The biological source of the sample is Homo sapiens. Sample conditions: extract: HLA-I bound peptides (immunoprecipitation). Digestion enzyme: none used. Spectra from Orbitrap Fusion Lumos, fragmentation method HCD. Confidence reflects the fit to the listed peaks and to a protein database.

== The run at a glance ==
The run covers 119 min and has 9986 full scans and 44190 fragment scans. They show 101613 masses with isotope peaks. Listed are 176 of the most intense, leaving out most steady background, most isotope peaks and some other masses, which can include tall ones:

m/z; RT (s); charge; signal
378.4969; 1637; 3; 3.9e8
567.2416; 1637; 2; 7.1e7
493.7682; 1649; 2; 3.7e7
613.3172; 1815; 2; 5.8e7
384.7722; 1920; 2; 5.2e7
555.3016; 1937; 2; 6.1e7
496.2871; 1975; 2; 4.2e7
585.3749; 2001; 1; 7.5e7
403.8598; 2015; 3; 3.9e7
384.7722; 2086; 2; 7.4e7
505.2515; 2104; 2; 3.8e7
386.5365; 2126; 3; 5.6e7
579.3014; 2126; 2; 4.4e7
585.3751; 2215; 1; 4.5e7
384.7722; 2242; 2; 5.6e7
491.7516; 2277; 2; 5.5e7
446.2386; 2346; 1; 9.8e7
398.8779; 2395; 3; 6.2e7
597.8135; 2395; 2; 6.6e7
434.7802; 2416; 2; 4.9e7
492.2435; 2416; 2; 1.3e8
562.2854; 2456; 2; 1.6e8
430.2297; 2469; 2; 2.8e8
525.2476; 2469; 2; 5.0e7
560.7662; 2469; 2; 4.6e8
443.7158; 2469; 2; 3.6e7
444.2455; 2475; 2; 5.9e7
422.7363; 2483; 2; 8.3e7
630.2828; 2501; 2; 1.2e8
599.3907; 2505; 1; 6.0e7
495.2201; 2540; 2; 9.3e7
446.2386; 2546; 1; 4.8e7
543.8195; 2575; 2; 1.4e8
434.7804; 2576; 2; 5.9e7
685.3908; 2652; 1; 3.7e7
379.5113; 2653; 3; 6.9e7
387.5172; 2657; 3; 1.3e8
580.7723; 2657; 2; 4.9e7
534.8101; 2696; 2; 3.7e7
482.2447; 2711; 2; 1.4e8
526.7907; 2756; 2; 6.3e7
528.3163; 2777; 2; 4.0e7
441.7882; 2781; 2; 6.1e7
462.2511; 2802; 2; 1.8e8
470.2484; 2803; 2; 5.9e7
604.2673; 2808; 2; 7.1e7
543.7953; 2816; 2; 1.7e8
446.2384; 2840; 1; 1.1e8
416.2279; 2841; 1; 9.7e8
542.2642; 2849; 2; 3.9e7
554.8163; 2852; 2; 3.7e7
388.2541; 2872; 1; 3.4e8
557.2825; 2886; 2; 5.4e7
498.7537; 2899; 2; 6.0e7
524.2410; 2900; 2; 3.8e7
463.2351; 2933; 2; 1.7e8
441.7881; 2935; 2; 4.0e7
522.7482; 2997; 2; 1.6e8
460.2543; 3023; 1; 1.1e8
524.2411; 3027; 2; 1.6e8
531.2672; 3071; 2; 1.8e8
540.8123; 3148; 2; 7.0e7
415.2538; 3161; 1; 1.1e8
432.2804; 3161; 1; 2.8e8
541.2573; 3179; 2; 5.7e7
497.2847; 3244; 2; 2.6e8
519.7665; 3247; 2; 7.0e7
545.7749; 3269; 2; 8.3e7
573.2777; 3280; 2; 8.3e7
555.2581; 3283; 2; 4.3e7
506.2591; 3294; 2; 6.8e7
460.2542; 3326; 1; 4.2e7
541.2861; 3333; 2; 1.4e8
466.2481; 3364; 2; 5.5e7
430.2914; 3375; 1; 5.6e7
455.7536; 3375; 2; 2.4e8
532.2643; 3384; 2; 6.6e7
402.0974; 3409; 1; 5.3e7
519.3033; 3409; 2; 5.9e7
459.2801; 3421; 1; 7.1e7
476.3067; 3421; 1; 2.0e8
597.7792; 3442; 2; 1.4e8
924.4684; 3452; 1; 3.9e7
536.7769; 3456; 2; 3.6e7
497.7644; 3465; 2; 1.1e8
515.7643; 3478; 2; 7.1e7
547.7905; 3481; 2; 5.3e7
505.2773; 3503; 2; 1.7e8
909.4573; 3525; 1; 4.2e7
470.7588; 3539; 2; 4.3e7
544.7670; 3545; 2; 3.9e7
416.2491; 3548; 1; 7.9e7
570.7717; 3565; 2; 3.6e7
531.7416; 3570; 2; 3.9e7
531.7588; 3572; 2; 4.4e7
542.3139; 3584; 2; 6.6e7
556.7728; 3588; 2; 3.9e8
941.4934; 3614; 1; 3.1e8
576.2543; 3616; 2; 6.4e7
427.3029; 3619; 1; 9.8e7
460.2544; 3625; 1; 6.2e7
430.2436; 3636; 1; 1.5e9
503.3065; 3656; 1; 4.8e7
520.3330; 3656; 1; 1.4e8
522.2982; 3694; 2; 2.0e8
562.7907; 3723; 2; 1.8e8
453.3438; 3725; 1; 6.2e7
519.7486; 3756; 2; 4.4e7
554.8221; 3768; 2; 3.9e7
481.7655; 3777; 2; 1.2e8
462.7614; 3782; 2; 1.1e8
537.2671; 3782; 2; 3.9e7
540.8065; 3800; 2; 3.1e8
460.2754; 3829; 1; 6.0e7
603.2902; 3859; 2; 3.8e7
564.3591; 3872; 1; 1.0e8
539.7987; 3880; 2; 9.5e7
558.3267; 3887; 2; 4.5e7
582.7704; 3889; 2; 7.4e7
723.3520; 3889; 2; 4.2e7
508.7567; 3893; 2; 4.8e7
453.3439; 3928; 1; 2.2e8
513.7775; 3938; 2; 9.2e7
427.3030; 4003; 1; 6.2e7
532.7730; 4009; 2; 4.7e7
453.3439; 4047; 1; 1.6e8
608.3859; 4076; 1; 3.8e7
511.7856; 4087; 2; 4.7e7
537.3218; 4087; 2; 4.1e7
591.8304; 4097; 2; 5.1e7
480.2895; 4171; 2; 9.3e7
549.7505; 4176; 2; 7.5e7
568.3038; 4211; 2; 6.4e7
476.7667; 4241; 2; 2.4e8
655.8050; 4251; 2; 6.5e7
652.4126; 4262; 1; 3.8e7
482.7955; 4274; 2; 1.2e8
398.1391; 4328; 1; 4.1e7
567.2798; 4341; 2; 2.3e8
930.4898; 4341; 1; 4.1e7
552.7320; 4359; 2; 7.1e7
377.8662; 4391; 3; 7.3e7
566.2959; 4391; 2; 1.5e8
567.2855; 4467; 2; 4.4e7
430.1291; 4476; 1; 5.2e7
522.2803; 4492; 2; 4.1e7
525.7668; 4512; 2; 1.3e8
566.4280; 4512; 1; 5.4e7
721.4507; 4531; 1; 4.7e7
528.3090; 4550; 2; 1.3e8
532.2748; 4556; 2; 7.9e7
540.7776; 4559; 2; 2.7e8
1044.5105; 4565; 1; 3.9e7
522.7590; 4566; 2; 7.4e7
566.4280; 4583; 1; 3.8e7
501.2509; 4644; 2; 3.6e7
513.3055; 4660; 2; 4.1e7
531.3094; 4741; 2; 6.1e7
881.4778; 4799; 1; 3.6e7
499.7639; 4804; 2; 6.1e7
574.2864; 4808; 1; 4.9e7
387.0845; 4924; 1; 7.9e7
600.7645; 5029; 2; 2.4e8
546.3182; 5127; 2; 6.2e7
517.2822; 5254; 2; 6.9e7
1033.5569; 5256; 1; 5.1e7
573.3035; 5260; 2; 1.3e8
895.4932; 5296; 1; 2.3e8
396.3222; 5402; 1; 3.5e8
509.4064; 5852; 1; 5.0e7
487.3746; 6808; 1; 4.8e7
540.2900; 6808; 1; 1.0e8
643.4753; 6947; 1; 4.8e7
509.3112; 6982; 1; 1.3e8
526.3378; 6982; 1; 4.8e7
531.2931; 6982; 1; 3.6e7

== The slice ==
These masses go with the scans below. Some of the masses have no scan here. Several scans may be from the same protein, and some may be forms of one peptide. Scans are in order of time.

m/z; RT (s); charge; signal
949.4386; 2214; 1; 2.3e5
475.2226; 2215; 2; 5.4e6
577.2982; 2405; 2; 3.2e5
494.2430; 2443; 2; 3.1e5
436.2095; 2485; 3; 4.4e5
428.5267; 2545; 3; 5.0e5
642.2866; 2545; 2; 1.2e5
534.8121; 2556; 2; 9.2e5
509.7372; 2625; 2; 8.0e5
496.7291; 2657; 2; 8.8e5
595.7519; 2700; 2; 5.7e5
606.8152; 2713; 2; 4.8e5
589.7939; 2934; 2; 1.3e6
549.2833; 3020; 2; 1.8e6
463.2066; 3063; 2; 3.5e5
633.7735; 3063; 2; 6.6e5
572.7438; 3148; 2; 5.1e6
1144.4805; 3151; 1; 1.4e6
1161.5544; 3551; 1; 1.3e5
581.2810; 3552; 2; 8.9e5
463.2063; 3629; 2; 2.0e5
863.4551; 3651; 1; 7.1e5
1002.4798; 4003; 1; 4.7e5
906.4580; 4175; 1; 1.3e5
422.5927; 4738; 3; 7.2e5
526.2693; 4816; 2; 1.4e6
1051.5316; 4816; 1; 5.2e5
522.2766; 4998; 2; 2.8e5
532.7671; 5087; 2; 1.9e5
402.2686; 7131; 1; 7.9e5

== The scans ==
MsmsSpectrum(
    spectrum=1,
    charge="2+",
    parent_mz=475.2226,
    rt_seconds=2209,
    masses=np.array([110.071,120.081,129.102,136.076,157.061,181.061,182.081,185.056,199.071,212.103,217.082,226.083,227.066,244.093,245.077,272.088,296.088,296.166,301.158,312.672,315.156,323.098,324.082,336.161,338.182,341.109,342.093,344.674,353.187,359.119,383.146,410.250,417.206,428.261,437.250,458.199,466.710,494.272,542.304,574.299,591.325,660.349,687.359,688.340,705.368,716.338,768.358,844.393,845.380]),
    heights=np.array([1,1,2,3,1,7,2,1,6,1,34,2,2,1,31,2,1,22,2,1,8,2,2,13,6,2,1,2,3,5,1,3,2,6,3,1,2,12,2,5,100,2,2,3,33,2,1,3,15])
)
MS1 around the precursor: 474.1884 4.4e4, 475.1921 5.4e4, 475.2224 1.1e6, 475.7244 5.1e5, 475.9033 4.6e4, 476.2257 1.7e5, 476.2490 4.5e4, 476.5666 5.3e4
Top candidate: DENPGVRY (confident, 99%)
Protein: Syntaxin-binding protein 3 (STXBP3, O00186)
Peak assignments: 182.081 -> y1 | 338.182 -> y2 | 437.250 -> y3 | 494.272 -> y4 | 591.325 -> y5 | 296.166 -> y5^2 | 705.368 -> y6 | 353.187 -> y6^2 | 245.077 -> b2 | 359.119 -> b3 | 768.358 -> b7 | 574.299 -> y5-NH3 | 688.340 -> y6-NH3 | 344.674 -> y6-NH3^2 | 227.066 -> b2-H2O | 341.109 -> b3-H2O | 342.093 -> b3-NH3 | 217.082 -> a2 | 466.710 -> precursor-NH3^2 | 212.103 -> NP internal | 226.083 -> EN-H2O internal | 244.093 -> EN internal | 410.250 -> PGVR internal | 136.076 -> immonium Y

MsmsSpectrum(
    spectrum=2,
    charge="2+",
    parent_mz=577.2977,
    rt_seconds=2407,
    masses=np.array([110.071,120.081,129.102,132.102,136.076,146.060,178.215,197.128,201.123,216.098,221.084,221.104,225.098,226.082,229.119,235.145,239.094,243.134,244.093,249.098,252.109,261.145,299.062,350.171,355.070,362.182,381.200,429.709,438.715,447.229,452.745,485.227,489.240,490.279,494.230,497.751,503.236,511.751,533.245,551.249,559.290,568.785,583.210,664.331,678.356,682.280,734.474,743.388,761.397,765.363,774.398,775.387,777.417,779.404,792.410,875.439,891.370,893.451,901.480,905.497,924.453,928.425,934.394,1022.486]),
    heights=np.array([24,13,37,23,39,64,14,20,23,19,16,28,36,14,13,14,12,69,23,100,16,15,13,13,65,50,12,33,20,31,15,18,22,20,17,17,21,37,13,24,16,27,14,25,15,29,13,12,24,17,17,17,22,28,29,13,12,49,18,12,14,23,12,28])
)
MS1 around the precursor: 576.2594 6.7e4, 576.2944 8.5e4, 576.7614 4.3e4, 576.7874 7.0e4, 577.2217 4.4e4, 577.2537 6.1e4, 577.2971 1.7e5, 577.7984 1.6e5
Top candidate: [Gln->pyro-Glu]-QHLKSTTNEL (confident, 99%)
Protein: DNA repair protein RAD50 (RAD50, Q92878)
Peak assignments: 132.102 -> y1 | 261.145 -> y2 | 792.410 -> y7 | 905.497 -> y8 | 249.098 -> b2 | 362.182 -> b3 | 490.279 -> b4 | 678.356 -> b6 | 779.404 -> b7 | 893.451 -> b8 | 447.229 -> b8^2 | 1022.486 -> b9 | 511.751 -> b9^2 | 243.134 -> y2-H2O | 774.398 -> y7-H2O | 775.387 -> y7-NH3 | 761.397 -> b7-H2O | 381.200 -> b7-H2O^2 | 875.439 -> b8-H2O | 438.715 -> b8-NH3^2 | 503.236 -> b9-NH3^2 | 221.104 -> a2 | 568.785 -> precursor-NH3^2 | 216.098 -> TN internal | 226.082 -> NE-H2O internal | 244.093 -> NE internal | 110.071 -> immonium H

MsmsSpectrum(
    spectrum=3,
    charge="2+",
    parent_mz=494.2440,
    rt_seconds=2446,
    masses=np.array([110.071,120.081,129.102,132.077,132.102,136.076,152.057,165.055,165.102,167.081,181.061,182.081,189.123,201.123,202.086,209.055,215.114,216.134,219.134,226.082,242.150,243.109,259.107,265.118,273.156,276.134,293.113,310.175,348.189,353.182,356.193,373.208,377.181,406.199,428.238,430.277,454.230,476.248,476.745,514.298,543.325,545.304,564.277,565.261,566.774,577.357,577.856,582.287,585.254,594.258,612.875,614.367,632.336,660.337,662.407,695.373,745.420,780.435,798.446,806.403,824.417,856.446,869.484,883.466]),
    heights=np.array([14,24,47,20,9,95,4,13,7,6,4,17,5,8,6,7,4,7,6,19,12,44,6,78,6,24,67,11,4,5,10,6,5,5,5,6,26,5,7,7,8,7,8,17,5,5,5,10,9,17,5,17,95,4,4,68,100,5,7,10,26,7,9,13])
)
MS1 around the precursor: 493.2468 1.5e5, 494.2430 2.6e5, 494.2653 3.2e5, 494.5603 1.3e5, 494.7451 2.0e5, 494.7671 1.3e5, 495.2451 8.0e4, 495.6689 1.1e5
Top candidate: YELQGSKY (confident, 99%)
Protein: Complement factor H-related protein 4 (CFHR4, Q92496)
Peak assignments: 182.081 -> y1 | 310.175 -> y2 | 454.230 -> y4 | 582.287 -> y5 | 695.373 -> y6 | 348.189 -> y6^2 | 824.417 -> y7 | 293.113 -> b2 | 406.199 -> b3 | 806.403 -> b7 | 564.277 -> y5-H2O | 565.261 -> y5-NH3 | 265.118 -> a2 | 273.156 -> GSK internal | 136.076 -> immonium Y

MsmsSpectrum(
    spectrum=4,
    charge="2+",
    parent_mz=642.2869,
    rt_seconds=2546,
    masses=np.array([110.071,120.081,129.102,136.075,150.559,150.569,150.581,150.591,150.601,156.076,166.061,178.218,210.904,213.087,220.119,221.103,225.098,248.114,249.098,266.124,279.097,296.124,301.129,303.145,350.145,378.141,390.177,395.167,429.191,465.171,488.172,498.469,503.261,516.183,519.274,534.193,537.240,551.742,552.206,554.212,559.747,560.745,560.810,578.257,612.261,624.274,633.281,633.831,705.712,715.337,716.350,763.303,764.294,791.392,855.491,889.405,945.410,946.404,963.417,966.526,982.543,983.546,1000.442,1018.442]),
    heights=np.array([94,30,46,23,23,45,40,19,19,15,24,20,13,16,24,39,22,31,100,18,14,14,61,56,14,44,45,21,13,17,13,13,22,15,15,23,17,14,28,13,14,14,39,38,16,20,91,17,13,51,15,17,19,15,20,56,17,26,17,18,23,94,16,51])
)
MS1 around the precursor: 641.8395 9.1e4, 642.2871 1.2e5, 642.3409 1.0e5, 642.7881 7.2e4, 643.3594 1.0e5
Top candidate: QHESSPDISHF (confident, 99%)
Protein: Interleukin-6 receptor subunit beta (IL6ST, P40189)
Peak assignments: 303.145 -> y2 | 390.177 -> y3 | 503.261 -> y4 | 715.337 -> y6 | 889.405 -> y8 | 1018.442 -> y9 | 578.257 -> y10^2 | 266.124 -> b2 | 395.167 -> b3 | 559.747 -> b10^2 | 1000.442 -> y9-H2O | 248.114 -> b2-H2O | 249.098 -> b2-NH3 | 378.141 -> b3-NH3 | 465.171 -> b4-NH3 | 552.206 -> b5-NH3 | 763.303 -> b7-H2O | 963.417 -> b9-H2O | 633.281 -> precursor-H2O^2 | 213.087 -> PD internal | 225.098 -> SH internal | 110.071 -> immonium H | 120.081 -> immonium F

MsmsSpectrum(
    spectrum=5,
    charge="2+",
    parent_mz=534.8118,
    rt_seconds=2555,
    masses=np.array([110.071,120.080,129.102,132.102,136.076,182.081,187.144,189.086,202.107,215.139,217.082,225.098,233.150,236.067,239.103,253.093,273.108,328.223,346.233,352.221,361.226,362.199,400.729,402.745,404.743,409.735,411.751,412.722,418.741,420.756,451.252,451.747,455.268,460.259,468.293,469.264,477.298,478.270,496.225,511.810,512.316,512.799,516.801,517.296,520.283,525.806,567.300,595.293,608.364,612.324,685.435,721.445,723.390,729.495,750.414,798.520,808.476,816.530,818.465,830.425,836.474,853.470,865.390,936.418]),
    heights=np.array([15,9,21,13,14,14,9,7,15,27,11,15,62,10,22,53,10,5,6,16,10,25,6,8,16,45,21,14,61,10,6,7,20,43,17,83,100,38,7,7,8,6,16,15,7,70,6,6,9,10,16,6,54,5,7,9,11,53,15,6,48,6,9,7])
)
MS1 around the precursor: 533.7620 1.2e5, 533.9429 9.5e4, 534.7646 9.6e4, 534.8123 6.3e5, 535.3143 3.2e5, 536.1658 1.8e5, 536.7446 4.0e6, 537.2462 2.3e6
Top candidate: DHSRVKLTL (confident, 99%)
Protein: Tyrosine-protein phosphatase non-receptor type 12 (PTPN12, Q05209)
Peak assignments: 132.102 -> y1 | 233.150 -> y2 | 346.233 -> y3 | 729.495 -> y6 | 816.530 -> y7 | 477.298 -> y8^2 | 253.093 -> b2 | 496.225 -> b4 | 595.293 -> b5 | 723.390 -> b6 | 362.199 -> b6^2 | 836.474 -> b7 | 418.741 -> b7^2 | 469.264 -> b8^2 | 215.139 -> y2-H2O | 328.223 -> y3-H2O | 798.520 -> y7-H2O | 468.293 -> y8-H2O^2 | 818.465 -> b7-H2O | 409.735 -> b7-H2O^2 | 460.259 -> b8-H2O^2 | 225.098 -> a2 | 567.300 -> a5 | 808.476 -> a7 | 525.806 -> precursor-H2O^2 | 110.071 -> immonium H

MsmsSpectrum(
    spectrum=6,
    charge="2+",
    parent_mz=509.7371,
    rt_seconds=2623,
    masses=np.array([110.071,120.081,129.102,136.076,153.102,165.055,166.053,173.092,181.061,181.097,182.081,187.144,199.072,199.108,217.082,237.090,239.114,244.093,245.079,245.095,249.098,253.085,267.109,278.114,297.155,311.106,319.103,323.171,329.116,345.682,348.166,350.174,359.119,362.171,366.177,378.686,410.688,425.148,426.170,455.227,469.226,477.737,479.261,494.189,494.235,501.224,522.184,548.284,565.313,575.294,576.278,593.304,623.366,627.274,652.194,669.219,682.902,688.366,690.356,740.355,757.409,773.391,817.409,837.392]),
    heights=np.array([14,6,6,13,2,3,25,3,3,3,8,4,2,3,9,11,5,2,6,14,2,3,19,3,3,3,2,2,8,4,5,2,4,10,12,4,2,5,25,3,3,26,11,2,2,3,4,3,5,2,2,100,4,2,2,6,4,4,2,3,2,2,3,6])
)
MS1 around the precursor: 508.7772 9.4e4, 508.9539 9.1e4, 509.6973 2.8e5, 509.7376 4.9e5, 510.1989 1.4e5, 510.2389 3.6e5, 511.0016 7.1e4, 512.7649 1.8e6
Top candidate: HEVLNPM[Oxidation]Y (confident, 99%)
Protein: NEDD4-like E3 ubiquitin-protein ligase WWP1 (WWP1, Q9H0M0) (or a close relative)
Peak assignments: 182.081 -> y1 | 329.116 -> y2 | 426.170 -> y3 | 267.109 -> b2 | 366.177 -> b3 | 479.261 -> b4 | 593.304 -> b5 | 297.155 -> b5^2 | 690.356 -> b6 | 345.682 -> b6^2 | 837.392 -> b7 | 311.106 -> y2-H2O | 362.171 -> y3-CH4SO | 688.366 -> y6-CH4SO | 817.409 -> y7-CH4SO | 249.098 -> b2-H2O | 348.166 -> b3-H2O | 575.294 -> b5-H2O | 576.278 -> b5-NH3 | 773.391 -> b7-CH4SO | 410.688 -> b7-NH3^2 | 239.114 -> a2 | 565.313 -> a5 | 477.737 -> precursor-CH4SO^2 | 501.224 -> precursor-NH3^2 | 245.095 -> PM[Oxidation] internal | 110.071 -> immonium H | 136.076 -> immonium Y

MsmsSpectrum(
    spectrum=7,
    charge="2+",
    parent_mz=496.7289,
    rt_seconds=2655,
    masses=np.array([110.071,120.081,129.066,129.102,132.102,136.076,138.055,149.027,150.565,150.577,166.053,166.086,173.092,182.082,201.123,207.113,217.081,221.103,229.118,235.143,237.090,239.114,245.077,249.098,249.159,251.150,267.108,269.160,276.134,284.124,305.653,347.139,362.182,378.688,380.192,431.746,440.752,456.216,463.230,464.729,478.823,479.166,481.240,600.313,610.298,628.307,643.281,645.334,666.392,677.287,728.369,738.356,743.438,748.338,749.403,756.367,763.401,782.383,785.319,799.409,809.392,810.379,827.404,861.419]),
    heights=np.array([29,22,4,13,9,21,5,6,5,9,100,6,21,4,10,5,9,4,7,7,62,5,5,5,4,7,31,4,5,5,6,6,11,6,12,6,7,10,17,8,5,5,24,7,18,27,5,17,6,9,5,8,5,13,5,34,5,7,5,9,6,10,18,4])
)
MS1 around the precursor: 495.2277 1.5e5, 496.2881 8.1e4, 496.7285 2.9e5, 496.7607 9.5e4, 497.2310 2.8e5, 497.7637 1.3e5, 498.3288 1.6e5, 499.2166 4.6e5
Top candidate: HELTFQAM[Oxidation] (confident, 99%)
Protein: Syntaxin-binding protein 3 (STXBP3, O00186) (or a close relative)
Peak assignments: 166.053 -> y1 | 237.090 -> y2 | 267.108 -> b2 | 380.192 -> b3 | 481.240 -> b4 | 628.307 -> b5 | 756.367 -> b6 | 378.688 -> b6^2 | 827.404 -> b7 | 173.092 -> y2-CH4SO | 347.139 -> y3-H2O | 249.098 -> b2-H2O | 362.182 -> b3-H2O | 463.230 -> b4-H2O | 610.298 -> b5-H2O | 305.653 -> b5-H2O^2 | 738.356 -> b6-H2O | 809.392 -> b7-H2O | 810.379 -> b7-NH3 | 239.114 -> a2 | 600.313 -> a5 | 728.369 -> a6 | 799.409 -> a7 | 464.729 -> precursor-CH4SO^2 | 276.134 -> FQ internal | 110.071 -> immonium H | 120.081 -> immonium F

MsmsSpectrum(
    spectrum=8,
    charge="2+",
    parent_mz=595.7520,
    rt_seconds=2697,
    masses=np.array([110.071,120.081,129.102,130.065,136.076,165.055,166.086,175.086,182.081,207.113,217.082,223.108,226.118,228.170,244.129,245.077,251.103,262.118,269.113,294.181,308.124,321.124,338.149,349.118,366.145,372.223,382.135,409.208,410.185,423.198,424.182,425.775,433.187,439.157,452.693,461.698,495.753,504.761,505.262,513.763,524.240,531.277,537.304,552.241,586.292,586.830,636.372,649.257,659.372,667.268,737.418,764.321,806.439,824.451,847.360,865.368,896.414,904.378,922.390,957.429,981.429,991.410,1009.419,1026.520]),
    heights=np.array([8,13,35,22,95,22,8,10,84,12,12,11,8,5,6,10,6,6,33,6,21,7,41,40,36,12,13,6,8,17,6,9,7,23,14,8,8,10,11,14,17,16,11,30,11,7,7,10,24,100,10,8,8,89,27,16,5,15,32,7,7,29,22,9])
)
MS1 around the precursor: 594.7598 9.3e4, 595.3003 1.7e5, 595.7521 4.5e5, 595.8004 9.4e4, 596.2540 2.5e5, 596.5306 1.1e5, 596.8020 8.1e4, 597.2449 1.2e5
Top candidate: DEHGIDPTGSY (confident, 99%)
Protein: Tubulin beta-2A chain (TUBB2A, Q13885) (or a close relative)
Peak assignments: 182.081 -> y1 | 269.113 -> y2 | 524.240 -> y5 | 245.077 -> b2 | 382.135 -> b3 | 439.157 -> b4 | 552.241 -> b5 | 667.268 -> b6 | 764.321 -> b7 | 865.368 -> b8 | 433.187 -> b8^2 | 922.390 -> b9 | 461.698 -> b9^2 | 1009.419 -> b10 | 251.103 -> y2-H2O | 308.124 -> y3-H2O | 649.257 -> b6-H2O | 847.360 -> b8-H2O | 424.182 -> b8-H2O^2 | 904.378 -> b9-H2O | 452.693 -> b9-H2O^2 | 991.410 -> b10-H2O | 217.082 -> a2 | 981.429 -> a10 | 423.198 -> HGID internal | 110.071 -> immonium H | 136.076 -> immonium Y

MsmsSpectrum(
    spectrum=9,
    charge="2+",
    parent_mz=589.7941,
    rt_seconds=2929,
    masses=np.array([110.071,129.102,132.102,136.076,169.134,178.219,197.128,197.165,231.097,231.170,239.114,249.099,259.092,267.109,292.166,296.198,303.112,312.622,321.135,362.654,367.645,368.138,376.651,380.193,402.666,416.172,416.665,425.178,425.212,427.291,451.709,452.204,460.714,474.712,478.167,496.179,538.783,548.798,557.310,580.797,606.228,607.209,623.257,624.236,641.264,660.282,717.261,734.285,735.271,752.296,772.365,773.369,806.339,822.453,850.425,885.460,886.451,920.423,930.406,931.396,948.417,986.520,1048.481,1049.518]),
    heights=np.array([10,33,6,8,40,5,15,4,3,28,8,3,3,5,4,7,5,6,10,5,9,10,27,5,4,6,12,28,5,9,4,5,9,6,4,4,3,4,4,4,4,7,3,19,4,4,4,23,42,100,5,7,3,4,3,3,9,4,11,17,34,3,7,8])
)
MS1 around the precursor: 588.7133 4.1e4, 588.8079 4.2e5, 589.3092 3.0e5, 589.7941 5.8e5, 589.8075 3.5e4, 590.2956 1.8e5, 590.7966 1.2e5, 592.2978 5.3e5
Top candidate: QHDDQQPVVL (confident, 99%)
Protein: Arf-GAP with Rho-GAP domain, ANK repeat and PH domain-containing protein 3 (ARAP3, Q8WWN8)
Peak assignments: 132.102 -> y1 | 231.170 -> y2 | 427.291 -> y4 | 496.179 -> b4 | 624.236 -> b5 | 312.622 -> b5^2 | 752.296 -> b6 | 376.651 -> b6^2 | 425.178 -> b7^2 | 948.417 -> b8 | 474.712 -> b8^2 | 249.099 -> b2-NH3 | 478.167 -> b4-H2O | 606.228 -> b5-H2O | 607.209 -> b5-NH3 | 734.285 -> b6-H2O | 735.271 -> b6-NH3 | 367.645 -> b6-H2O^2 | 368.138 -> b6-NH3^2 | 416.172 -> b7-H2O^2 | 416.665 -> b7-NH3^2 | 930.406 -> b8-H2O | 931.396 -> b8-NH3 | 920.423 -> a8 | 169.134 -> PV-CO internal | 197.128 -> PV internal | 296.198 -> PVV internal | 110.071 -> immonium H

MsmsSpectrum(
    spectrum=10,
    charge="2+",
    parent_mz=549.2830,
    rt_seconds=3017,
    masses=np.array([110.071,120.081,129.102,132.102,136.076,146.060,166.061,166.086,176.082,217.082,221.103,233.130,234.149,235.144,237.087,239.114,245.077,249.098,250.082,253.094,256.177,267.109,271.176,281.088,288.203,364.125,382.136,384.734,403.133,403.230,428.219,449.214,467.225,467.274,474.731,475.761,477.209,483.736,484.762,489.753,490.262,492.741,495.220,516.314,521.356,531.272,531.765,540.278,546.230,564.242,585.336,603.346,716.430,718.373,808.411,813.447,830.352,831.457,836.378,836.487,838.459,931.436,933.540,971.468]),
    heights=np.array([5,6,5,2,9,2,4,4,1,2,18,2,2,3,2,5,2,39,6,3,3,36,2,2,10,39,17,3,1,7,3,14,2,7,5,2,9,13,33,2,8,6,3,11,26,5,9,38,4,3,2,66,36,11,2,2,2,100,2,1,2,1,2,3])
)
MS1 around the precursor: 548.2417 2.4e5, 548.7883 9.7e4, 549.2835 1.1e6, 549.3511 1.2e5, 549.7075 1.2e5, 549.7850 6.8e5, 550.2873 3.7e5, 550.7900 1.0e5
Top candidate: EHDISLDRI (confident, 99%)
Protein: Symplekin (SYMPK, Q92797)
Peak assignments: 132.102 -> y1 | 288.203 -> y2 | 403.230 -> y3 | 516.314 -> y4 | 603.346 -> y5 | 716.430 -> y6 | 831.457 -> y7 | 484.762 -> y8^2 | 267.109 -> b2 | 382.136 -> b3 | 495.220 -> b4 | 483.736 -> b8^2 | 271.176 -> y2-NH3 | 585.336 -> y5-H2O | 813.447 -> y7-H2O | 475.761 -> y8-H2O^2 | 249.098 -> b2-H2O | 364.125 -> b3-H2O | 477.209 -> b4-H2O | 564.242 -> b5-H2O | 474.731 -> b8-H2O^2 | 239.114 -> a2 | 467.225 -> a4 | 540.278 -> precursor-H2O^2 | 253.094 -> HD internal | 110.071 -> immonium H

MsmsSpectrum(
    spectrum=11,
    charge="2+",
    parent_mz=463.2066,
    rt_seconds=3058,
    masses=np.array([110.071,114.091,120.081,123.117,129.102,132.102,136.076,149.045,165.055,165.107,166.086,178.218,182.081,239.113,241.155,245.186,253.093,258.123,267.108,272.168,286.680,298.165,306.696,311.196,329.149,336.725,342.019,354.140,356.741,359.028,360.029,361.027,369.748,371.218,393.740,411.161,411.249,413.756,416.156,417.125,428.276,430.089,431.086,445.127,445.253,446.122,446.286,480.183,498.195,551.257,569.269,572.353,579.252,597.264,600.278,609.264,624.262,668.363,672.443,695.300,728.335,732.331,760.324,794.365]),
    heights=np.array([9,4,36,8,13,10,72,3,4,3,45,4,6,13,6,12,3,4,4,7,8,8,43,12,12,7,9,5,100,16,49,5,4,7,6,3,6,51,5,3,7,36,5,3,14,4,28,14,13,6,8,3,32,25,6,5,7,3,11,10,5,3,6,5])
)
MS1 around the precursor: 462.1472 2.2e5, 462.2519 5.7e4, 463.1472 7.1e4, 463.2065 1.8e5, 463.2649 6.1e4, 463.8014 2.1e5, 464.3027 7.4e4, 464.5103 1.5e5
Top candidate: THDGSVYF (confident, 99%)
Protein: WD repeat and SOCS box-containing protein 1 (WSB1, Q9Y6I7)
Peak assignments: 166.086 -> y1 | 329.149 -> y2 | 239.113 -> b2 | 354.140 -> b3 | 411.161 -> b4 | 498.195 -> b5 | 597.264 -> b6 | 760.324 -> b7 | 480.183 -> b5-H2O | 579.252 -> b6-H2O | 569.269 -> a6 | 732.331 -> a7 | 110.071 -> immonium H | 120.081 -> immonium F | 136.076 -> immonium Y

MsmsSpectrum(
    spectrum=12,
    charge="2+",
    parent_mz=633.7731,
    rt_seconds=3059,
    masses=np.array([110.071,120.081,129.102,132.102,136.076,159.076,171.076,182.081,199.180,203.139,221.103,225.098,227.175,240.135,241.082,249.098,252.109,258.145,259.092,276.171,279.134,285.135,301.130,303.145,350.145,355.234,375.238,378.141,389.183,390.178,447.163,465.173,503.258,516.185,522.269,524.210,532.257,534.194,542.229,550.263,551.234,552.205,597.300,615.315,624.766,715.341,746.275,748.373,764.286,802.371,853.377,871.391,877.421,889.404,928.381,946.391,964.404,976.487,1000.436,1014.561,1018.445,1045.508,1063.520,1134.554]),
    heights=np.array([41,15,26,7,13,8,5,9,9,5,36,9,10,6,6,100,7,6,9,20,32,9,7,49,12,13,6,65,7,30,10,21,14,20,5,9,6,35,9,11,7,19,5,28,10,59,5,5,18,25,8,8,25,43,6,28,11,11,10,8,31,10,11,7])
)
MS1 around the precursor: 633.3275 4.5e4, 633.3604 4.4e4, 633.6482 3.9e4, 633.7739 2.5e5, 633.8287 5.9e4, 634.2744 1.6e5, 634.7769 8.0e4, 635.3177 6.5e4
Relative to scan 4, this peptide measures about 17.03 Da lighter. The peaks in common include scan 4's y2, y3, y4, y6, y8 and y9. Moved by the same mass, divided by the ion's charge: scan 4's b2 to 249.098, b3 to 378.141, b10^2 to 551.234.
Top candidate: [Gln->pyro-Glu]-QHESSPDISHF (confident, 99%)
Protein: Interleukin-6 receptor subunit beta (IL6ST, P40189)
Peak assignments: 303.145 -> y2 | 390.178 -> y3 | 503.258 -> y4 | 715.341 -> y6 | 802.371 -> y7 | 889.404 -> y8 | 1018.445 -> y9 | 249.098 -> b2 | 378.141 -> b3 | 465.173 -> b4 | 552.205 -> b5 | 764.286 -> b7 | 964.404 -> b9 | 551.234 -> b10^2 | 285.135 -> y2-H2O | 871.391 -> y8-H2O | 1000.436 -> y9-H2O | 447.163 -> b4-H2O | 534.194 -> b5-H2O | 746.275 -> b7-H2O | 946.391 -> b9-H2O | 542.229 -> b10-H2O^2 | 221.103 -> a2 | 350.145 -> a3 | 524.210 -> a5 | 624.766 -> precursor-H2O^2 | 225.098 -> SH internal | 550.263 -> PDISH internal | 110.071 -> immonium H | 120.081 -> immonium F

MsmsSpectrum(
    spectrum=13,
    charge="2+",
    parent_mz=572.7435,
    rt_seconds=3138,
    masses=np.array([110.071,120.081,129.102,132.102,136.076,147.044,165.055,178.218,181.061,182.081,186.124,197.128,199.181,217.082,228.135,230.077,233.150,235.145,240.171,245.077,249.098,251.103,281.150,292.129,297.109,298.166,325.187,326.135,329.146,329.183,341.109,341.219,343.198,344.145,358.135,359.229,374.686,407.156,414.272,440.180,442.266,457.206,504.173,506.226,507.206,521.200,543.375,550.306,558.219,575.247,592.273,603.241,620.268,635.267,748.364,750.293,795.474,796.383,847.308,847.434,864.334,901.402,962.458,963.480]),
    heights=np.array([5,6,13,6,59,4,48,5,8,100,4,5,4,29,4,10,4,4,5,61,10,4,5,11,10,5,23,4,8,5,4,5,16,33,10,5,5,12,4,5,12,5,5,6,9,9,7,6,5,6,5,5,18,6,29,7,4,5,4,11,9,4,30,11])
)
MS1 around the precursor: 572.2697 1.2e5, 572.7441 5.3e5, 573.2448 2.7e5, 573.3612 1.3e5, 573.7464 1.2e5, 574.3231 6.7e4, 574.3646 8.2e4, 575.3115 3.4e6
Top candidate: DEVYQDNVY (confident, 99%)
Protein: Alanine aminotransferase 1 (GPT, P24298) (or a close relative)
Peak assignments: 182.081 -> y1 | 281.150 -> y2 | 245.077 -> b2 | 344.145 -> b3 | 507.206 -> b4 | 635.267 -> b5 | 750.293 -> b6 | 864.334 -> b7 | 620.268 -> y5-H2O | 326.135 -> b3-H2O | 847.308 -> b7-NH3 | 217.082 -> a2 | 230.077 -> DN internal | 292.129 -> YQ internal | 329.146 -> DNV internal | 358.135 -> QDN internal | 407.156 -> YQD internal | 457.206 -> QDNV internal | 506.226 -> VYQD internal | 521.200 -> YQDN internal | 136.076 -> immonium Y

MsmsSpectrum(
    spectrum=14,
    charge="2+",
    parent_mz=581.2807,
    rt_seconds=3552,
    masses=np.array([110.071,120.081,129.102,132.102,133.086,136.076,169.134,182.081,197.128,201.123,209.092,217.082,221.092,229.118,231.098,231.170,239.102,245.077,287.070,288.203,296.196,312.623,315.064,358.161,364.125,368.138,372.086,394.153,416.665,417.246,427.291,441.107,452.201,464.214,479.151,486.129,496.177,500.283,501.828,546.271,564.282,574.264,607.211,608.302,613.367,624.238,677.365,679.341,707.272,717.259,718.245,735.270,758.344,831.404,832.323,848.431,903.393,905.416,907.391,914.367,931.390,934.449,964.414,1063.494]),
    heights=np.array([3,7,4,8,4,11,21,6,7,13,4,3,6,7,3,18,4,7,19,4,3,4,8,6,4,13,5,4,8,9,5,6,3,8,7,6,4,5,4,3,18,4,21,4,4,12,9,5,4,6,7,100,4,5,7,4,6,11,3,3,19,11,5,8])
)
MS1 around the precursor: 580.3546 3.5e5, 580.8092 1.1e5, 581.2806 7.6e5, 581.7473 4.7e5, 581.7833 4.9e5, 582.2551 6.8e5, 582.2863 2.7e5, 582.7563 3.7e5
Compared with scan 9, this peptide measures about 17.03 Da lighter. The peaks in common include that scan's y1, y2 and y4. Shifted by that mass, divided by the ion's charge: scan 9's b4 to 479.151, b5 to 607.211, b6 to 735.270, b6^2 to 368.138, b7^2 to 416.665.
Top candidate: [Gln->pyro-Glu]-QHDDQQPVVL (confident, 99%)
Protein: Arf-GAP with Rho-GAP domain, ANK repeat and PH domain-containing protein 3 (ARAP3, Q8WWN8)
Peak assignments: 132.102 -> y1 | 231.170 -> y2 | 427.291 -> y4 | 364.125 -> b3 | 479.151 -> b4 | 607.211 -> b5 | 735.270 -> b6 | 368.138 -> b6^2 | 832.323 -> b7 | 416.665 -> b7^2 | 931.390 -> b8 | 717.259 -> b6-H2O | 718.245 -> b6-NH3 | 914.367 -> b8-NH3 | 707.272 -> a6 | 903.393 -> a8 | 169.134 -> PV-CO internal | 197.128 -> PV internal | 296.196 -> PVV internal | 496.177 -> HDDQ internal | 110.071 -> immonium H

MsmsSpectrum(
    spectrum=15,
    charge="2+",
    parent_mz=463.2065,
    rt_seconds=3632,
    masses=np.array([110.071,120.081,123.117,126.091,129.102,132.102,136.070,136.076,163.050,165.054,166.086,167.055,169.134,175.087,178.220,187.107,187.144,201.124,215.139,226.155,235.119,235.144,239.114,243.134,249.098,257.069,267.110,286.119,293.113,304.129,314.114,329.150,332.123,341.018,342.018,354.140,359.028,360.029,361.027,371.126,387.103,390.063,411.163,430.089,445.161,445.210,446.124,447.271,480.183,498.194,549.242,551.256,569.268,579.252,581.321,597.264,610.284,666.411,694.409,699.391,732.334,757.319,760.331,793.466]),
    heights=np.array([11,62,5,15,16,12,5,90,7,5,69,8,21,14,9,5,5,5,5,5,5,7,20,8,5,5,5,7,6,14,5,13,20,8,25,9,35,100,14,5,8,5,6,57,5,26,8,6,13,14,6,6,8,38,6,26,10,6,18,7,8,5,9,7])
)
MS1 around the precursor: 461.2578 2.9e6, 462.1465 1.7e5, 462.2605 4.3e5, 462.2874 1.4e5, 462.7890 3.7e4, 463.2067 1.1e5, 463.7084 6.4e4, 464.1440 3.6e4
Same precursor as scan 11, but 10 min later. Recurring here: that scan's b2, b3, b4, b5, b6, b7, y1 and y2.
Top candidate: THDGSVYF (confident, 99%)
Protein: WD repeat and SOCS box-containing protein 1 (WSB1, Q9Y6I7)
Peak assignments: 166.086 -> y1 | 329.150 -> y2 | 239.114 -> b2 | 354.140 -> b3 | 411.163 -> b4 | 498.194 -> b5 | 597.264 -> b6 | 760.331 -> b7 | 480.183 -> b5-H2O | 579.252 -> b6-H2O | 569.268 -> a6 | 732.334 -> a7 | 110.071 -> immonium H | 120.081 -> immonium F | 136.076 -> immonium Y

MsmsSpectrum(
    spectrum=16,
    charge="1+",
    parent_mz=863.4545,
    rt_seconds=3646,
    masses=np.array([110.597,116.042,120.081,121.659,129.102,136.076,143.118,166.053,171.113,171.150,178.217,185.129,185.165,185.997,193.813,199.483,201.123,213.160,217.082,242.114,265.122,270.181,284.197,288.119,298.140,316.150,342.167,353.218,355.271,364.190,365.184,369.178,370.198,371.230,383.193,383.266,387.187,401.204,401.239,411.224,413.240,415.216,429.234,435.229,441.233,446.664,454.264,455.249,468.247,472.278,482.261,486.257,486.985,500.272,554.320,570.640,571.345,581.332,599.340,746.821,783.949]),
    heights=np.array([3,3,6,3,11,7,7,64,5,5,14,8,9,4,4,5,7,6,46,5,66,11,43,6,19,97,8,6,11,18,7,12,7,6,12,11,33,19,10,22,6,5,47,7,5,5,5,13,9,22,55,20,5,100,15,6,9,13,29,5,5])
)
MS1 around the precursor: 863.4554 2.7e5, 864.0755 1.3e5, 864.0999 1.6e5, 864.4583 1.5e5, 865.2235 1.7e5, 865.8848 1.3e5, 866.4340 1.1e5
Top candidate: SEVLAVVM[Oxidation] (confident, 99%)
Protein: Symplekin (SYMPK, Q92797)
Peak assignments: 166.053 -> y1 | 265.122 -> y2 | 364.190 -> y3 | 435.229 -> y4 | 217.082 -> b2 | 316.150 -> b3 | 429.234 -> b4 | 500.272 -> b5 | 599.340 -> b6 | 201.123 -> y2-CH4SO | 371.230 -> y4-CH4SO | 411.224 -> b4-H2O | 482.261 -> b5-H2O | 581.332 -> b6-H2O | 401.239 -> a4 | 472.278 -> a5 | 571.345 -> a6 | 143.118 -> AV-CO internal | 171.113 -> AV internal | 185.129 -> LA internal | 185.165 -> VL-CO internal | 213.160 -> VL internal | 270.181 -> AVV internal | 284.197 -> VLA internal | 383.266 -> VLAV internal | 413.240 -> EVLA internal

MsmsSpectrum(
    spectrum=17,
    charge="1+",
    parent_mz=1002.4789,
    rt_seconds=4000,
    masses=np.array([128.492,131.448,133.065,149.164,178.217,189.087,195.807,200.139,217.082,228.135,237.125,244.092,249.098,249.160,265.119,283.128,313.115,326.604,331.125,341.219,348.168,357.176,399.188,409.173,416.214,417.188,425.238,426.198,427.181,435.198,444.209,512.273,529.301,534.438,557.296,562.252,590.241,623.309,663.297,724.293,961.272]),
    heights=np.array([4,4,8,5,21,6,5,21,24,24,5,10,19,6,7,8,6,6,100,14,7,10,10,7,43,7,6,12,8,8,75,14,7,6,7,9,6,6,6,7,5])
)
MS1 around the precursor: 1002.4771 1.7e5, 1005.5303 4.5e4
Top candidate: SENLIYTY (confident, 99%)
Protein: Transforming growth factor-beta receptor-associated protein 1 (TGFBRAP1, Q8WUH2) (or a close relative)
Peak assignments: 283.128 -> y2 | 217.082 -> b2 | 331.125 -> b3 | 444.209 -> b4 | 557.296 -> b5 | 265.119 -> y2-H2O | 426.198 -> b4-H2O | 427.181 -> b4-NH3 | 189.087 -> a2 | 416.214 -> a4 | 529.301 -> a5 | 200.139 -> NL-CO internal | 228.135 -> NL internal | 244.092 -> EN internal | 341.219 -> NLI internal | 357.176 -> ENL internal

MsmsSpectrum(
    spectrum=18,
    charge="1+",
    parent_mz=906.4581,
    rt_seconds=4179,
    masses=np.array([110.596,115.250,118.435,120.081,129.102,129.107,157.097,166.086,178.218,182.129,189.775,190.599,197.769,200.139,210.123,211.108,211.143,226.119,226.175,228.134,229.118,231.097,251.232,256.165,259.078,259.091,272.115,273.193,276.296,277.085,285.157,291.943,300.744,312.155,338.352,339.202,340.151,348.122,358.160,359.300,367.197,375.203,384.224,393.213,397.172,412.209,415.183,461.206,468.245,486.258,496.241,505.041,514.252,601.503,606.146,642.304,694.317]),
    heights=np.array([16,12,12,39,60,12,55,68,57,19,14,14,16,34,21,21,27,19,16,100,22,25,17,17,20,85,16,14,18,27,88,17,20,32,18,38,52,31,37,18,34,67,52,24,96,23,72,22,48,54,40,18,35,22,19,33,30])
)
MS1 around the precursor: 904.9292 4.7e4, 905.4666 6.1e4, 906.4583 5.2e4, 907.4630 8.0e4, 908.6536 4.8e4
Top candidate: EEVGVQVF (confident, 99%)
Protein: Transforming growth factor-beta receptor-associated protein 1 (TGFBRAP1, Q8WUH2)
Peak assignments: 166.086 -> y1 | 393.213 -> y3 | 259.091 -> b2 | 358.160 -> b3 | 415.183 -> b4 | 514.252 -> b5 | 642.304 -> b6 | 375.203 -> y3-H2O | 397.172 -> b4-H2O | 496.241 -> b5-H2O | 231.097 -> a2 | 486.258 -> a5 | 256.165 -> VGV internal | 285.157 -> GVQ internal | 384.224 -> VGVQ internal | 120.081 -> immonium F

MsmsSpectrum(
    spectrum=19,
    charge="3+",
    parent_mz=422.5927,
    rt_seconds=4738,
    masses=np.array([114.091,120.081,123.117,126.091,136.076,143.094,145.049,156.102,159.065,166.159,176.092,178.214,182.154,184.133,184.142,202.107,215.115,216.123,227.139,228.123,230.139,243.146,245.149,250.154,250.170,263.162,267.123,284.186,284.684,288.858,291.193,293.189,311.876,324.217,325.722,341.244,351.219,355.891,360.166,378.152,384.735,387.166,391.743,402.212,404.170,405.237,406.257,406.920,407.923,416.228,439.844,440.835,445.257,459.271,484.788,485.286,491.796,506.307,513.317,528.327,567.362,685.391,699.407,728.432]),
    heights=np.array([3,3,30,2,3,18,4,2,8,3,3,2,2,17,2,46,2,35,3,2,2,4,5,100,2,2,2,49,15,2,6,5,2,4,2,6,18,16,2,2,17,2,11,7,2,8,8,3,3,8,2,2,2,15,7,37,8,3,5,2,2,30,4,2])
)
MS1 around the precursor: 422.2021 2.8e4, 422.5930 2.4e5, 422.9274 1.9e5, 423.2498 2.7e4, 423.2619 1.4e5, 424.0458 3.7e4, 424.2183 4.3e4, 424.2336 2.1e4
Top candidate: no reliable match

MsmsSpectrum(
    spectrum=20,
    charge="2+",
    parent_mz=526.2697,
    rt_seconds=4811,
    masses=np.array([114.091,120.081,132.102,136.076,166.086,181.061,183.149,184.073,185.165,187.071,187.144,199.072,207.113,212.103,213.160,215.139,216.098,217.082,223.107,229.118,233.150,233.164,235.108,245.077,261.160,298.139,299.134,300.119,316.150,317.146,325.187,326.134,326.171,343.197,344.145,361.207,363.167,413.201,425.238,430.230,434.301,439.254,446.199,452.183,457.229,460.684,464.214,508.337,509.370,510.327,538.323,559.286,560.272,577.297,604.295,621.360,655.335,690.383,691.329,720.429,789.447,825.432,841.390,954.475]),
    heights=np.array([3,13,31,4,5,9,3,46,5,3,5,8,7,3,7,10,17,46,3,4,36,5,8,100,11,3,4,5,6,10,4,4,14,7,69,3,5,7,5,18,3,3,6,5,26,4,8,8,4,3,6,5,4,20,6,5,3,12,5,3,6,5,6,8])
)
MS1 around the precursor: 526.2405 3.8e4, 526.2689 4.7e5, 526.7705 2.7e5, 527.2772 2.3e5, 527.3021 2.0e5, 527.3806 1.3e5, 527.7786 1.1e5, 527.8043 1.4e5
Top candidate: DEVLFSQTL (confident, 99%)
Protein: Phosphorylase b kinase regulatory subunit beta (PHKB, Q93100)
Peak assignments: 132.102 -> y1 | 233.150 -> y2 | 361.207 -> y3 | 245.077 -> b2 | 344.145 -> b3 | 457.229 -> b4 | 604.295 -> b5 | 691.329 -> b6 | 114.091 -> y1-H2O | 215.139 -> y2-H2O | 343.197 -> y3-H2O | 430.230 -> y4-H2O | 577.297 -> y5-H2O | 690.383 -> y6-H2O | 789.447 -> y7-H2O | 326.134 -> b3-H2O | 217.082 -> a2 | 316.150 -> a3 | 185.165 -> VL-CO internal | 207.113 -> FS-CO internal | 213.160 -> VL internal | 216.098 -> SQ internal | 229.118 -> EV internal | 233.164 -> LF-CO internal | 235.108 -> FS internal | 261.160 -> LF internal | 299.134 -> SQT-H2O internal | 317.146 -> SQT internal | 363.167 -> FSQ internal | 464.214 -> FSQT internal | 120.081 -> immonium F

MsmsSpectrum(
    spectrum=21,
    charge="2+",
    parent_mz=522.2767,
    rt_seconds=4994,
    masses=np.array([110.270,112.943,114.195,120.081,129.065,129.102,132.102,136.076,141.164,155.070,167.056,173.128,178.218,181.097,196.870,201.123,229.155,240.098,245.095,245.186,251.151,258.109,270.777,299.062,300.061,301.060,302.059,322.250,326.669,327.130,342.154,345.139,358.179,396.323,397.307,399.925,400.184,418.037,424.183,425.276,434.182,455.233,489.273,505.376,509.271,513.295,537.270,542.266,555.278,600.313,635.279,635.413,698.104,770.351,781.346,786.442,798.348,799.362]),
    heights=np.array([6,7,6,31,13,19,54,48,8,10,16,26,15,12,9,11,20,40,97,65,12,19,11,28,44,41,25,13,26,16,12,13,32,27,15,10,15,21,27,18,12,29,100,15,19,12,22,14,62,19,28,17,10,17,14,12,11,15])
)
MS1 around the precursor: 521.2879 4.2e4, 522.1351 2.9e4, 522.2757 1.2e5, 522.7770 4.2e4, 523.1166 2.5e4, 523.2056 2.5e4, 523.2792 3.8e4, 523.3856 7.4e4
Top candidate: EQSPLPM[Oxidation]LL (confident, 99%)
Protein: Symplekin (SYMPK, Q92797)
Peak assignments: 132.102 -> y1 | 245.186 -> y2 | 489.273 -> y4 | 786.442 -> y7 | 258.109 -> b2 | 345.139 -> b3 | 555.278 -> b5 | 799.362 -> b7 | 425.276 -> y4-CH4SO | 635.413 -> y6-CH4SO | 240.098 -> b2-H2O | 327.130 -> b3-H2O | 424.183 -> b4-H2O | 537.270 -> b5-H2O | 781.346 -> b7-H2O | 358.179 -> LPM[Oxidation] internal | 455.233 -> PLPM[Oxidation] internal

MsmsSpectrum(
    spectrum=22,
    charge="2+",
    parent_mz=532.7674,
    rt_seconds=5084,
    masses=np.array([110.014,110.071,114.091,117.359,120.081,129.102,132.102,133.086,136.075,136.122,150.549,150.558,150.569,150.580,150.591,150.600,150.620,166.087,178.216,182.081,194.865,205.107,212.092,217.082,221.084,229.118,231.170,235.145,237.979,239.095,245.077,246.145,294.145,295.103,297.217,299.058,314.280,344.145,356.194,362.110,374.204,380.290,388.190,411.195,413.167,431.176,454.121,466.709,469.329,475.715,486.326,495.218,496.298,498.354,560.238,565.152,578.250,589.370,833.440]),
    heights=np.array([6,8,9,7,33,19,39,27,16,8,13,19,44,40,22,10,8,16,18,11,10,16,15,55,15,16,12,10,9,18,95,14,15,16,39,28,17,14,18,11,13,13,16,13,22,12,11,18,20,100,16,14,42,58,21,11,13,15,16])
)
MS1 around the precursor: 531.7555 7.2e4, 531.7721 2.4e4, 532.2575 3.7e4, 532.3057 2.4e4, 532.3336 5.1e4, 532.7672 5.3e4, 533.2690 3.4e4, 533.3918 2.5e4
Top candidate: DEVSFIQNL (confident, 99%)
Protein: Phosphorylase b kinase regulatory subunit beta (PHKB, Q93100)
Peak assignments: 132.102 -> y1 | 246.145 -> y2 | 374.204 -> y3 | 245.077 -> b2 | 344.145 -> b3 | 431.176 -> b4 | 578.250 -> b5 | 114.091 -> y1-H2O | 229.118 -> y2-NH3 | 356.194 -> y3-H2O | 413.167 -> b4-H2O | 560.238 -> b5-H2O | 217.082 -> a2 | 120.081 -> immonium F

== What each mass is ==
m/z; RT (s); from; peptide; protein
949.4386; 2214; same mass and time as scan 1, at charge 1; DENPGVRY; STXBP3
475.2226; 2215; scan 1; DENPGVRY; STXBP3
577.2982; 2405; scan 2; [Gln->pyro-Glu]-QHLKSTTNEL; RAD50
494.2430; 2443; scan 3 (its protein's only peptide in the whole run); YELQGSKY; CFHR4 (rests on one peptide)
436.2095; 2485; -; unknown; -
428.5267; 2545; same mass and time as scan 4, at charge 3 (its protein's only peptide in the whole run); QHESSPDISHF; IL6ST (rests on one peptide)
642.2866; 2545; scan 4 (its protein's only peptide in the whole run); QHESSPDISHF; IL6ST (rests on one peptide)
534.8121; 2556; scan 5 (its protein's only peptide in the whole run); DHSRVKLTL; PTPN12 (rests on one peptide)
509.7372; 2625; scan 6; HEVLNPM[Oxidation]Y; WWP1 (or a close relative)
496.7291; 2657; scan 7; HELTFQAM[Oxidation]; STXBP3 (or a close relative)
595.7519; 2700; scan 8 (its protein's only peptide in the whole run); DEHGIDPTGSY; TUBB2A (or a close relative) (rests on one peptide)
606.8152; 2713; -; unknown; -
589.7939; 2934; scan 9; QHDDQQPVVL; ARAP3
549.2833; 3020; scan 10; EHDISLDRI; SYMPK
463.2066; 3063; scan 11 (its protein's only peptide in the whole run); THDGSVYF; WSB1 (rests on one peptide)
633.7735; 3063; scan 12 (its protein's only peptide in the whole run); [Gln->pyro-Glu]-QHESSPDISHF; IL6ST (rests on one peptide)
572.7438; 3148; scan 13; DEVYQDNVY; GPT (or a close relative)
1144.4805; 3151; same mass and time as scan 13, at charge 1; DEVYQDNVY; GPT (or a close relative)
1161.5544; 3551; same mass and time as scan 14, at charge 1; [Gln->pyro-Glu]-QHDDQQPVVL; ARAP3
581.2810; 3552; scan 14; [Gln->pyro-Glu]-QHDDQQPVVL; ARAP3
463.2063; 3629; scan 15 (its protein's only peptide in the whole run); THDGSVYF; WSB1 (rests on one peptide)
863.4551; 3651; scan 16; SEVLAVVM[Oxidation]; SYMPK
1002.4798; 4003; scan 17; SENLIYTY; TGFBRAP1 (or a close relative)
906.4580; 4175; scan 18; EEVGVQVF; TGFBRAP1
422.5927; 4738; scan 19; unknown; -
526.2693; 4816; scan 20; DEVLFSQTL; PHKB
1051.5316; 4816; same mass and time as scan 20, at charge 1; DEVLFSQTL; PHKB
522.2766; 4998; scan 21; EQSPLPM[Oxidation]LL; SYMPK
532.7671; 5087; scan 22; DEVSFIQNL; PHKB
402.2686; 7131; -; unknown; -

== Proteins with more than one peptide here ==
- Scans 1 and 7: 2 peptides of Syntaxin-binding protein 3 (STXBP3, O00186). These scans cover residues 189-196 and 250-257 of its 592 residues. 1 of the peptides could also come from a close relative.
- Scans 10, 16 and 21: 3 peptides of Symplekin (SYMPK, Q92797). These scans cover residues 208-216, 978-985 and 990-998 of its 1274 residues.
- Scans 17 and 18: 2 peptides of Transforming growth factor-beta receptor-associated protein 1 (TGFBRAP1, Q8WUH2). These scans cover residues 554-561 and 793-800 of its 860 residues. 1 of the peptides could also come from a close relative.
- Scans 20 and 22: 2 peptides of Phosphorylase b kinase regulatory subunit beta (PHKB, Q93100). These scans cover residues 197-205 and 309-317 of its 1093 residues.